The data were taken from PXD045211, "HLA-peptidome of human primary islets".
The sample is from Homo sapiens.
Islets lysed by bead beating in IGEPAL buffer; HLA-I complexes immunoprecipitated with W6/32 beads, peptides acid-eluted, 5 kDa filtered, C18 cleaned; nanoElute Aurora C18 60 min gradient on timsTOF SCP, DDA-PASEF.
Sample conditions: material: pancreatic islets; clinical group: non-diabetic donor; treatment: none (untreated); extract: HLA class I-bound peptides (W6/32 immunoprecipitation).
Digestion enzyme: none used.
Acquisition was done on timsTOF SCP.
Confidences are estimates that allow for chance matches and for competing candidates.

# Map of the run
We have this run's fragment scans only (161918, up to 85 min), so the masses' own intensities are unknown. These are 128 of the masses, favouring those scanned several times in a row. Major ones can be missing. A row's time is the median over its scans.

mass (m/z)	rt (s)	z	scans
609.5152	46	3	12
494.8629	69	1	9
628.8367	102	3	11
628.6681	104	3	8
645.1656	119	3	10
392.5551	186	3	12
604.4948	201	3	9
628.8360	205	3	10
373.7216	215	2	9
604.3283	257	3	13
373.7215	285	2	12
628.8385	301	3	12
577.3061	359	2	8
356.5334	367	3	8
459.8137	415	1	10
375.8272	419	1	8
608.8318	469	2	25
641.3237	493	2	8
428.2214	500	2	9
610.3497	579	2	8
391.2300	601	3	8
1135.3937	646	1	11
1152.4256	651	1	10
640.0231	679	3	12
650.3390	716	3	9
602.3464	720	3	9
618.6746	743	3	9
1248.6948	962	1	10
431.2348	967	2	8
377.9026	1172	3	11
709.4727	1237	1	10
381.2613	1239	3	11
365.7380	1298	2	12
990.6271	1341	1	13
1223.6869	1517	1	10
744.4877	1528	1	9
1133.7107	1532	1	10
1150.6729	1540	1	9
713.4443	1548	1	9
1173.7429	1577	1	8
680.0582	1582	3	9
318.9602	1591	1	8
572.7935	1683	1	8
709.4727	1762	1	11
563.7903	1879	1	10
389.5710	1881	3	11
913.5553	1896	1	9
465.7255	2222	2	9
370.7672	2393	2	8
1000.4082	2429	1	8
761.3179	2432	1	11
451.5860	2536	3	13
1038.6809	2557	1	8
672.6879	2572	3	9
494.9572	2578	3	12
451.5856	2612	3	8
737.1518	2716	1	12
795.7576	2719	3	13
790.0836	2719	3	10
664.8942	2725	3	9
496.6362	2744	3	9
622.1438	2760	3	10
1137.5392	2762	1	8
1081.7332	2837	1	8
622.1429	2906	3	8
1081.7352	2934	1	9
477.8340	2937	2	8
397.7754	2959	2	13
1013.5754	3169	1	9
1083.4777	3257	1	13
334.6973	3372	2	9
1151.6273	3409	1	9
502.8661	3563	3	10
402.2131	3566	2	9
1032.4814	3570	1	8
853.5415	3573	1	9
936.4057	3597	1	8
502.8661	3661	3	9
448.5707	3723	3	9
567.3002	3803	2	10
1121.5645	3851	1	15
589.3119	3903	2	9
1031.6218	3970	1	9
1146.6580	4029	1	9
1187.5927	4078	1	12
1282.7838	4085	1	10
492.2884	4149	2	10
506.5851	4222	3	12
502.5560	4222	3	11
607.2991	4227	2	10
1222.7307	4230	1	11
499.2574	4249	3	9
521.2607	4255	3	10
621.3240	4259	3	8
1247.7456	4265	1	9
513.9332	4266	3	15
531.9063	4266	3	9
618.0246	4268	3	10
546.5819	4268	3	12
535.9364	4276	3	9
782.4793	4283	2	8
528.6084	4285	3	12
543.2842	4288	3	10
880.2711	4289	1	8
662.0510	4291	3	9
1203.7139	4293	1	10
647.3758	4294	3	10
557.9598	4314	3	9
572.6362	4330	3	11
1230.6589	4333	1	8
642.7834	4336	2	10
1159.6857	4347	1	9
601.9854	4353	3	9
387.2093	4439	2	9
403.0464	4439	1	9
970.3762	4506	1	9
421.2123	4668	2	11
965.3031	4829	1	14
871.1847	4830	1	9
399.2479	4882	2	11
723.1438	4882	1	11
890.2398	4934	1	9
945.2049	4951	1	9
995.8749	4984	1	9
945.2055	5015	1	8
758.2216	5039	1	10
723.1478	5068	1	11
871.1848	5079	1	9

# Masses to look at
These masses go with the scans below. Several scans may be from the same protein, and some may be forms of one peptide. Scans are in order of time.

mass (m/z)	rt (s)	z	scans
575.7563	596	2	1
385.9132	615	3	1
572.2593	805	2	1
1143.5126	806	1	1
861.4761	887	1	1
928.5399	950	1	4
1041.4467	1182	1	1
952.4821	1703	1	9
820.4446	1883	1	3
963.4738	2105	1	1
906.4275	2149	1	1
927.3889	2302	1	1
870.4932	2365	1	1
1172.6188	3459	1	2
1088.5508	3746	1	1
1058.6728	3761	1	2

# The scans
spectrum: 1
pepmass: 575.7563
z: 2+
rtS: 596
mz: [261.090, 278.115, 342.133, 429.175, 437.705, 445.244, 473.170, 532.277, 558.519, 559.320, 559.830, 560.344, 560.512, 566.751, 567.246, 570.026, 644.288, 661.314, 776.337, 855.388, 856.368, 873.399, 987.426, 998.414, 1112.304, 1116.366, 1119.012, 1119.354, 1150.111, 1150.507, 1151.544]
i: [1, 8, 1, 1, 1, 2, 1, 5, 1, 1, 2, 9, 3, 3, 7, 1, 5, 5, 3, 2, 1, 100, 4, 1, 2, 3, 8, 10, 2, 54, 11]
ID: YNPDESSKPN
Estimated confidence: 0.99
Also possible: none found
Protein: Fibrinogen gamma chain (FGG, P02679)
Matched peaks: 445.244 -> y4, 532.277 -> y5 +S, 661.314 -> y6 +E, 776.337 -> y7 +D, 873.399 -> y8 +P, 987.426 -> y9 +N, 278.115 -> b2 +YN, 644.288 -> y6-NH3, 855.388 -> y8-H2O, 856.368 -> y8-NH3, 261.090 -> b2-NH3, 473.170 -> b4-NH3, 566.751 -> precursor-H2O^2, 567.246 -> precursor-NH3^2, 1150.507 -> precursor, 342.133 -> int PDE

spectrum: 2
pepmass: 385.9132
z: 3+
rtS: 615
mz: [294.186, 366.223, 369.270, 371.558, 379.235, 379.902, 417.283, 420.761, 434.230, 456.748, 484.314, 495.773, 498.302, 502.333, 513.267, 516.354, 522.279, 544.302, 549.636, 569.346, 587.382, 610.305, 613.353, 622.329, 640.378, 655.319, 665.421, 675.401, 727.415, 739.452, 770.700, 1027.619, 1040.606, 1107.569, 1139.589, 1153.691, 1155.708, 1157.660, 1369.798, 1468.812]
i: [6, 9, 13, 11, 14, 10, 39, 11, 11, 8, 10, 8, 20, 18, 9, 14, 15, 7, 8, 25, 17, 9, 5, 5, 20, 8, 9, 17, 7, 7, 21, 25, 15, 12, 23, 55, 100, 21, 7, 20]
ID: RVLEAAVAAKK
Estimated confidence: 0.99
Also possible: none found
Protein: Translation initiation factor eIF2B subunit alpha (EIF2B1, Q14232)
Matched peaks: 417.283 -> y4, 516.354 -> y5 +V, 587.382 -> y6 +A, 369.270 -> b3 +RVL, 498.302 -> b4 +E, 569.346 -> b5 +A, 640.378 -> b6 +A, 739.452 -> b7 +V, 379.902 -> precursor-H2O^3, 1155.708 -> precursor

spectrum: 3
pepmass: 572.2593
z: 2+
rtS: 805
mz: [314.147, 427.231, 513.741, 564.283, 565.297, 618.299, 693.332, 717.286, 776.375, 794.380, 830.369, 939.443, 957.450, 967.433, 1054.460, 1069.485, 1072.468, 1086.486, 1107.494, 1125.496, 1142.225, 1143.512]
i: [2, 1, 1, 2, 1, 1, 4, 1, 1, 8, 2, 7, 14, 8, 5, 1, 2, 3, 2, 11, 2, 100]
ID: GEYTEHLHSA
Estimated confidence: 0.99
Also possible: none found
Protein: Alpha-globin transcription factor CP2 (TFCP2, Q12800) (or a close relative)
Matched peaks: 314.147 -> y3 +HSA, 427.231 -> y4 +L, 693.332 -> y6 +EH, 794.380 -> y7 +T, 957.450 -> y8 +Y, 1086.486 -> y9 +E, 717.286 -> b6, 830.369 -> b7 +L, 967.433 -> b8 +H, 1054.460 -> b9 +S, 776.375 -> y7-H2O, 939.443 -> a8, 1143.512 -> precursor

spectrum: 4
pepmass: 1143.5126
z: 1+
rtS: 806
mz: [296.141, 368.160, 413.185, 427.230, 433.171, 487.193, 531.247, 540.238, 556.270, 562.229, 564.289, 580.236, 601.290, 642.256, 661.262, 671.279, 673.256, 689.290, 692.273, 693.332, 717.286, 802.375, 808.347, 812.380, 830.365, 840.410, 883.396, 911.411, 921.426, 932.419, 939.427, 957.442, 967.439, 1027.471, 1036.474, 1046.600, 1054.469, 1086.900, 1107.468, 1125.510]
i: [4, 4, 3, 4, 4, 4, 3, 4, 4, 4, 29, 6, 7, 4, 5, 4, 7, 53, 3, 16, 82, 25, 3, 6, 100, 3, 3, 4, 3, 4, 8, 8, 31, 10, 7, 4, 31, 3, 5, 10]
Same neutral mass as scan 3, in a different charge state and at about the same time. Shared peaks include scan 3's b6, b7, b8, b9, y4, y6 and y8.
ID: GEYTEHLHSA
Estimated confidence: 0.99
Also possible: none found
Protein: Alpha-globin transcription factor CP2 (TFCP2, Q12800) (or a close relative)
Matched peaks: 427.230 -> y4, 564.289 -> y5 +H, 693.332 -> y6 +E, 957.442 -> y8 +YT, 717.286 -> b6, 830.365 -> b7 +L, 967.439 -> b8 +H, 1054.469 -> b9 +S, 296.141 -> y3-H2O, 939.427 -> y8-H2O, 689.290 -> a6, 802.375 -> a7, 1125.510 -> precursor-H2O, 368.160 -> int TEH

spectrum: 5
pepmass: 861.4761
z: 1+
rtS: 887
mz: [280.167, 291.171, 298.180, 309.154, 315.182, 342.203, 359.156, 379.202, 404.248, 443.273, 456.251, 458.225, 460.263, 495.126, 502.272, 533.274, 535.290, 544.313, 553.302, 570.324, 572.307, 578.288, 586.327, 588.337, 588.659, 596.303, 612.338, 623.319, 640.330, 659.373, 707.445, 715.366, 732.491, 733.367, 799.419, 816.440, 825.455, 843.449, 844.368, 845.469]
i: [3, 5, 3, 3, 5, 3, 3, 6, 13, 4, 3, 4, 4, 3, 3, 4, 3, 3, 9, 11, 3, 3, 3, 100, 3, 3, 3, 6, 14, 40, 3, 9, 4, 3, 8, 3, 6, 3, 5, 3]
ID: TTAPSLSGK
Estimated confidence: 0.99
Also possible: none found
Protein: Catenin beta-1 (CTNNB1, P35222)
Matched peaks: 291.171 -> y3 +SGK, 404.248 -> y4 +L, 588.337 -> y6 +PS, 659.373 -> y7 +A, 458.225 -> b5, 715.366 -> b8 +LSG, 570.324 -> y6-H2O, 553.302 -> b6-H2O, 640.330 -> b7-H2O, 843.449 -> precursor-H2O, 280.167 -> int PSL-H2O, 298.180 -> int PSL

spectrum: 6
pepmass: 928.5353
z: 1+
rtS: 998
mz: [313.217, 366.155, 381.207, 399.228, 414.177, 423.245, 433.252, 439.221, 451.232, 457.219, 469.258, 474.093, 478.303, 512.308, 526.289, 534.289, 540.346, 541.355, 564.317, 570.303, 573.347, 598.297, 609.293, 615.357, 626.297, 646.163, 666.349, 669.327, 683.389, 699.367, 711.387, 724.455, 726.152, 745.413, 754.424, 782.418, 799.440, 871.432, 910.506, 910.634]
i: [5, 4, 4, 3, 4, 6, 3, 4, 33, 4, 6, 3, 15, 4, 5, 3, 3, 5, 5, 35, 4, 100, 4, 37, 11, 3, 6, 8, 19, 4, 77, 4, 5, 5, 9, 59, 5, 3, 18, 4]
ID: LAEHFLAK
Estimated confidence: 0.99
Also possible: none found
Protein: SLIT-ROBO Rho GTPase-activating protein 2C (SRGAP2C, P0DJJ0)
Matched peaks: 478.303 -> y4, 615.357 -> y5 +H, 451.232 -> b4, 598.297 -> b5 +F, 711.387 -> b6 +L, 782.418 -> b7 +A, 570.303 -> a5, 683.389 -> a6, 754.424 -> a7, 910.506 -> precursor-H2O, 414.177 -> int EHF, 469.258 -> int HFLA

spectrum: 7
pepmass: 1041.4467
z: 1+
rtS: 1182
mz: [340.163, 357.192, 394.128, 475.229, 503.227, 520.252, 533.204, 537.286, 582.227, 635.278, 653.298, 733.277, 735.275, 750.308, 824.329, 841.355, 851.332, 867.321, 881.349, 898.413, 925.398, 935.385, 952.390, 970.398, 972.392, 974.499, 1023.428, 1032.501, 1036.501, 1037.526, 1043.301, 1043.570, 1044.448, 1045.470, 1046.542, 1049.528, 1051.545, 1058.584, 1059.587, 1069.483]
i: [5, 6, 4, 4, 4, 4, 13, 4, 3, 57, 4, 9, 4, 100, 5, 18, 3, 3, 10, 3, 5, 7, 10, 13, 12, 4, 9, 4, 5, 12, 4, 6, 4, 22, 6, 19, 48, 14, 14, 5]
ID: AERYDDMAA
Estimated confidence: 0.99
Also possible: none found
Protein: 14-3-3 protein gamma (YWHAG, P61981) (or a close relative)
Matched peaks: 841.355 -> y7, 970.398 -> y8 +E, 357.192 -> b3 +AER, 520.252 -> b4 +Y, 635.278 -> b5 +D, 750.308 -> b6 +D, 881.349 -> b7 +M, 952.390 -> b8 +A, 824.329 -> y7-NH3, 503.227 -> b4-NH3, 733.277 -> b6-NH3, 1023.428 -> precursor-H2O, 394.128 -> int YDD

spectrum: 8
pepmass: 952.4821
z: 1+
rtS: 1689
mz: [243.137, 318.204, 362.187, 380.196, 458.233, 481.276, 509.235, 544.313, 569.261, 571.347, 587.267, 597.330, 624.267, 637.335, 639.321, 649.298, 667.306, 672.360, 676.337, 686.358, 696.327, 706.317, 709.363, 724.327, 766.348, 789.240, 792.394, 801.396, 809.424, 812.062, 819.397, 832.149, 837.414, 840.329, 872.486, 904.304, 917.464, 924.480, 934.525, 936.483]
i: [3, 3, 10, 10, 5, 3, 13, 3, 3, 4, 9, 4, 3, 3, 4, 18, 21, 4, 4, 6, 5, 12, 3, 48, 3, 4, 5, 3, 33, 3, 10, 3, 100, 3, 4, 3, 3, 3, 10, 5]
ID: HEIEGTGLP
Estimated confidence: 0.99
Also possible: none found
Protein: Protein Niban 2 (NIBAN2, Q96TA1)
Matched peaks: 380.196 -> b3 +HEI, 509.235 -> b4 +E, 667.306 -> b6 +GT, 724.327 -> b7 +G, 837.414 -> b8 +L, 649.298 -> b6-H2O, 706.317 -> b7-H2O, 819.397 -> b8-H2O, 696.327 -> a7, 809.424 -> a8, 243.137 -> int EI

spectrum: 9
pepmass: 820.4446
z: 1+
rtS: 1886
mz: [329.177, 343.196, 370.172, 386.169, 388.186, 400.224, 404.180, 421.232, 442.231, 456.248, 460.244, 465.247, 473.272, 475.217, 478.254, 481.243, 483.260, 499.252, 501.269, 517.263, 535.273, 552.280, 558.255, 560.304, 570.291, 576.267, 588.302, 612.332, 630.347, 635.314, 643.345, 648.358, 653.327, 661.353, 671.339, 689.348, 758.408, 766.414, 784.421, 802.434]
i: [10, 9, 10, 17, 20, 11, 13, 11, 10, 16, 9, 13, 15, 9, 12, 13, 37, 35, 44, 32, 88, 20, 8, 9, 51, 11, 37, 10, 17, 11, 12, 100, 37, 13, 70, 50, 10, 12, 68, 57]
ID: TAIGGTSTI
Estimated confidence: 0.99
Also possible: none found
Protein: Plastin-1 (PLS1, Q14651)
Matched peaks: 421.232 -> y4, 478.254 -> y5 +G, 535.273 -> y6 +G, 648.358 -> y7 +I, 343.196 -> b4, 400.224 -> b5 +G, 501.269 -> b6 +T, 588.302 -> b7 +S, 689.348 -> b8 +T, 460.244 -> y5-H2O, 517.263 -> y6-H2O, 630.347 -> y7-H2O, 483.260 -> b6-H2O, 570.291 -> b7-H2O, 671.339 -> b8-H2O, 473.272 -> a6, 560.304 -> a7, 661.353 -> a8, 802.434 -> precursor-H2O

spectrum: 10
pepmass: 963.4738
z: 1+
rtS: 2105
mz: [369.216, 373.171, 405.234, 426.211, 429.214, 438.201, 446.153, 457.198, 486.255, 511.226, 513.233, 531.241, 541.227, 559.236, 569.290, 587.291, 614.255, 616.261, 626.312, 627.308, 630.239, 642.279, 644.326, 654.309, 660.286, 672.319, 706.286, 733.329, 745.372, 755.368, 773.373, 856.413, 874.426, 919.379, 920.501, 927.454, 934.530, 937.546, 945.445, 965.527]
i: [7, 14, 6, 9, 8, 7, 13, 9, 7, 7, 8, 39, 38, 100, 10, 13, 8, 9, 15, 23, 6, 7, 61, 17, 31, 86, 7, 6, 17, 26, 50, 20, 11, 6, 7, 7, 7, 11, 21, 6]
ID: GEDSGLITTA
Estimated confidence: 0.99
Also possible: none found
Protein: Dystonin (DST, Q03001)
Matched peaks: 405.234 -> y4, 446.153 -> b5, 559.236 -> b6 +L, 672.319 -> b7 +I, 773.373 -> b8 +T, 874.426 -> b9 +T, 541.227 -> b6-H2O, 654.309 -> b7-H2O, 755.368 -> b8-H2O, 856.413 -> b9-H2O, 531.241 -> a6, 644.326 -> a7, 745.372 -> a8, 945.445 -> precursor-H2O, 373.171 -> int DSGL

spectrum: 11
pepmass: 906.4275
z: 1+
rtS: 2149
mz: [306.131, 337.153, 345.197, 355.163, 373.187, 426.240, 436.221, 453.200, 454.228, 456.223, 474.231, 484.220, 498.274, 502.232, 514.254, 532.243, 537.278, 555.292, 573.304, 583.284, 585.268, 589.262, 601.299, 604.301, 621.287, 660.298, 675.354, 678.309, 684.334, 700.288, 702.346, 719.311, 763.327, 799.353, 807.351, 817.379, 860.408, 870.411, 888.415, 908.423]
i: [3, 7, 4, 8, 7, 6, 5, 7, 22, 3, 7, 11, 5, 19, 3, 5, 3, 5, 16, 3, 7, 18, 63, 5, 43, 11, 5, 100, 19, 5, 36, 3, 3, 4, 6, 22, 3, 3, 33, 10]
ID: VEGPAFTDA
Estimated confidence: 0.99
Also possible: none found
Protein: Protein Niban 2 (NIBAN2, Q96TA1)
Matched peaks: 306.131 -> y3 +TDA, 453.200 -> y4 +F, 621.287 -> y6 +PA, 678.309 -> y7 +G, 807.351 -> y8 +E, 454.228 -> b5, 601.299 -> b6 +F, 702.346 -> b7 +T, 817.379 -> b8 +D, 660.298 -> y7-H2O, 436.221 -> b5-H2O, 583.284 -> b6-H2O, 684.334 -> b7-H2O, 799.353 -> b8-H2O, 426.240 -> a5, 573.304 -> a6, 888.415 -> precursor-H2O, 355.163 -> int EGPA, 373.187 -> int GPAF, 532.243 -> int PAFTD

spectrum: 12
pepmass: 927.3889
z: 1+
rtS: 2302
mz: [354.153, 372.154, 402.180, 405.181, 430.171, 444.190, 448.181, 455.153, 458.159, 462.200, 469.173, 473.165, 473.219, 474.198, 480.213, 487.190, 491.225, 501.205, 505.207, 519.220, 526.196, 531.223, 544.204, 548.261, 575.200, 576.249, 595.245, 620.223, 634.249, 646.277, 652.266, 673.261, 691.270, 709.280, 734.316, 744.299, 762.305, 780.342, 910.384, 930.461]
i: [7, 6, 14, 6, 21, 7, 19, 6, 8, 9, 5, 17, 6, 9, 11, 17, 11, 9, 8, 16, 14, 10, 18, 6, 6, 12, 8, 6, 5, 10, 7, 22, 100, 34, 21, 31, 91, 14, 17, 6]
ID: FAGGDAGDAF
Estimated confidence: 0.99
Also possible: none found
Protein: Fibrinogen gamma chain (FGG, P02679)
Matched peaks: 480.213 -> y5, 595.245 -> y6 +D, 652.266 -> y7 +G, 709.280 -> y8 +G, 780.342 -> y9 +A, 448.181 -> b5, 519.220 -> b6 +A, 576.249 -> b7 +G, 691.270 -> b8 +D, 762.305 -> b9 +A, 462.200 -> y5-H2O, 634.249 -> y7-H2O, 430.171 -> b5-H2O, 501.205 -> b6-H2O, 673.261 -> b8-H2O, 744.299 -> b9-H2O, 491.225 -> a6, 734.316 -> a9, 910.384 -> precursor-NH3

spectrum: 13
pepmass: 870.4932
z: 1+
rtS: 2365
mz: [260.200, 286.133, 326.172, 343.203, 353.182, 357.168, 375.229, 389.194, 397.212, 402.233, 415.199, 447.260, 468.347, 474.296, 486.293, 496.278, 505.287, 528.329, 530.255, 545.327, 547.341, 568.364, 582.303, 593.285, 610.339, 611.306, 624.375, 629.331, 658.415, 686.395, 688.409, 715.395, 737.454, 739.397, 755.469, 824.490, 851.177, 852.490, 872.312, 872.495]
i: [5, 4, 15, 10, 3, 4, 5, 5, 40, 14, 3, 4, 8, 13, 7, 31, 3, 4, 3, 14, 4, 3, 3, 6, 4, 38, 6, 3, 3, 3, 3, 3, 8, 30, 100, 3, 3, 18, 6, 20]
ID: DPLAVDKI
Estimated confidence: 0.99
Also possible: none found
Protein: Protein S100-A10 (S100A10, P60903)
Matched peaks: 260.200 -> y2 +KI, 375.229 -> y3 +D, 474.296 -> y4 +V, 545.327 -> y5 +A, 658.415 -> y6 +L, 755.469 -> y7 +P, 326.172 -> b3 +DPL, 397.212 -> b4 +A, 496.278 -> b5 +V, 611.306 -> b6 +D, 739.397 -> b7 +K, 737.454 -> y7-H2O, 593.285 -> b6-H2O, 852.490 -> precursor-H2O, 343.203 -> int VDK, 624.375 -> int PLAVDK

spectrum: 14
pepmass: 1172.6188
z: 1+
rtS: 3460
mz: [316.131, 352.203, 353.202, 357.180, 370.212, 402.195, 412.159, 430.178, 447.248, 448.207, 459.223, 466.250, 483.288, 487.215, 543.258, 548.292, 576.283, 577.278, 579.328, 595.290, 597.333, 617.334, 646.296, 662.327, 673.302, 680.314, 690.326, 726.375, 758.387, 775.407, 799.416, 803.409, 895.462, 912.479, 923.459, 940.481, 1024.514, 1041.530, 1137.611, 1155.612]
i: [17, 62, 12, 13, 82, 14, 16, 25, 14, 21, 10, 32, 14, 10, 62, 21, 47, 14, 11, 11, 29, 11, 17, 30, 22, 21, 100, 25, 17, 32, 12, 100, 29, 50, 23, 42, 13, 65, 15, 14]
ID: FIWENIHTL
Estimated confidence: 0.99
Also possible: none found
Protein: Dystonin (DST, Q03001)
Matched peaks: 370.212 -> y3 +HTL, 483.288 -> y4 +I, 597.333 -> y5 +N, 726.375 -> y6 +E, 912.479 -> y7 +W, 447.248 -> b3 +FIW, 576.283 -> b4 +E, 690.326 -> b5 +N, 803.409 -> b6 +I, 940.481 -> b7 +H, 1041.530 -> b8 +T, 352.203 -> y3-H2O, 579.328 -> y5-H2O, 895.462 -> y7-NH3, 673.302 -> b5-NH3, 923.459 -> b7-NH3, 1024.514 -> b8-NH3, 548.292 -> a4, 662.327 -> a5, 775.407 -> a6, 1155.612 -> precursor-NH3, 316.131 -> int WE, 357.180 -> int ENI, 412.159 -> int WEN-H2O, 430.178 -> int WEN, 543.258 -> int IWEN, 353.202 -> y3-H2O+i, 577.278 -> b4+i

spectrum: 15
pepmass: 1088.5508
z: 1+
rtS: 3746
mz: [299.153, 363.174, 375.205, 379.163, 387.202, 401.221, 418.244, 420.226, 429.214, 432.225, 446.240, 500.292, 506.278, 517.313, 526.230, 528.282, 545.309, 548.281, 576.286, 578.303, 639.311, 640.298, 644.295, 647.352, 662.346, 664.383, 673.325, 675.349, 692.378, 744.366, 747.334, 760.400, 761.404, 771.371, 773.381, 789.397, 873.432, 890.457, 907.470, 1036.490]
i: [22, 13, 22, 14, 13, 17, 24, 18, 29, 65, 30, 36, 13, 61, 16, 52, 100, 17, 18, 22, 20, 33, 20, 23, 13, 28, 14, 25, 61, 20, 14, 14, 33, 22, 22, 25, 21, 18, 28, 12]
ID: FVANLFNTY
Estimated confidence: 0.99
Also possible: none found
Protein: Plastin-1 (PLS1, Q14651)
Matched peaks: 771.371 -> y6, 432.225 -> b4, 545.309 -> b5 +L, 692.378 -> b6 +F, 907.470 -> b8 +NT, 379.163 -> y3-H2O, 526.230 -> y4-H2O, 639.311 -> y5-H2O, 640.298 -> y5-NH3, 528.282 -> b5-NH3, 675.349 -> b6-NH3, 789.397 -> b7-NH3, 517.313 -> a5, 664.383 -> a6, 375.205 -> int NLF, 446.240 -> int ANLF

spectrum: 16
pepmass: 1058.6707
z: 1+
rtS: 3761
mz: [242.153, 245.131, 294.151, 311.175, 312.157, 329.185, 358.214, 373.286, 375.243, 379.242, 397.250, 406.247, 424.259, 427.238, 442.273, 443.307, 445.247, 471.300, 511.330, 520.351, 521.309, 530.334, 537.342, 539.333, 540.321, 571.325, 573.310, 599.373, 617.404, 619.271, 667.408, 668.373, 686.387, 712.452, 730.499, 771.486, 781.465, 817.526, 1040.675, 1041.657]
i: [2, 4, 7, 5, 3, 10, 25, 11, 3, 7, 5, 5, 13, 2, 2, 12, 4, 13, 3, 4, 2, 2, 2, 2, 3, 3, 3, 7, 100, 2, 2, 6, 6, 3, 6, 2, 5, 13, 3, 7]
ID: QISIPFLLK
Estimated confidence: 0.99
Also possible: none found
Protein: Protein Niban 2 (NIBAN2, Q96TA1)
Matched peaks: 373.286 -> y3 +LLK, 520.351 -> y4 +F, 617.404 -> y5 +P, 730.499 -> y6 +I, 817.526 -> y7 +S, 242.153 -> b2 +QI, 329.185 -> b3 +S, 442.273 -> b4 +I, 539.333 -> b5 +P, 686.387 -> b6 +F, 424.259 -> b4-H2O, 521.309 -> b5-H2O, 668.373 -> b6-H2O, 781.465 -> b7-H2O, 511.330 -> a5, 1040.675 -> precursor-H2O, 1041.657 -> precursor-NH3, 245.131 -> int PF, 358.214 -> int IPF, 445.247 -> int SIPF, 471.300 -> int IPFL

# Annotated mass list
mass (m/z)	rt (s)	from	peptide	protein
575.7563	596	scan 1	YNPDESSKPN	FGG
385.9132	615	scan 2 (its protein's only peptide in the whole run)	RVLEAAVAAKK	EIF2B1 (rests on one peptide)
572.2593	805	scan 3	GEYTEHLHSA	TFCP2 (or a close relative)
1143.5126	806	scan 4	GEYTEHLHSA	TFCP2 (or a close relative)
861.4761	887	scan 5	TTAPSLSGK	CTNNB1
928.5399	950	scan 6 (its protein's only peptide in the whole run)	LAEHFLAK	SRGAP2C (rests on one peptide)
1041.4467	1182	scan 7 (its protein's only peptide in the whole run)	AERYDDMAA	YWHAG (or a close relative) (rests on one peptide)
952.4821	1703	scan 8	HEIEGTGLP	NIBAN2
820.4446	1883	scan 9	TAIGGTSTI	PLS1
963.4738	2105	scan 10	GEDSGLITTA	DST
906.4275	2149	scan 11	VEGPAFTDA	NIBAN2
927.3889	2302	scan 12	FAGGDAGDAF	FGG
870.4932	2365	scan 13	DPLAVDKI	S100A10
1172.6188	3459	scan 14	FIWENIHTL	DST
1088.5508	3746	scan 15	FVANLFNTY	PLS1
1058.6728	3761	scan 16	QISIPFLLK	NIBAN2

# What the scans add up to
- Scans 1 and 12: 2 peptides of Fibrinogen gamma chain (FGG, P02679). These scans cover residues 94-103 and 307-316 of its 453 residues.
- Scans 8, 11 and 16: 3 peptides of Protein Niban 2 (NIBAN2, Q96TA1). These scans cover residues 46-54, 204-212 and 498-506 of its 746 residues.
- Scans 9 and 15: 2 peptides of Plastin-1 (PLS1, Q14651). These scans cover residues 103-111 and 367-375 of its 629 residues.
- Scans 10 and 14: 2 peptides of Dystonin (DST, Q03001). These scans cover residues 6137-6145 and 7465-7474 of its 7570 residues.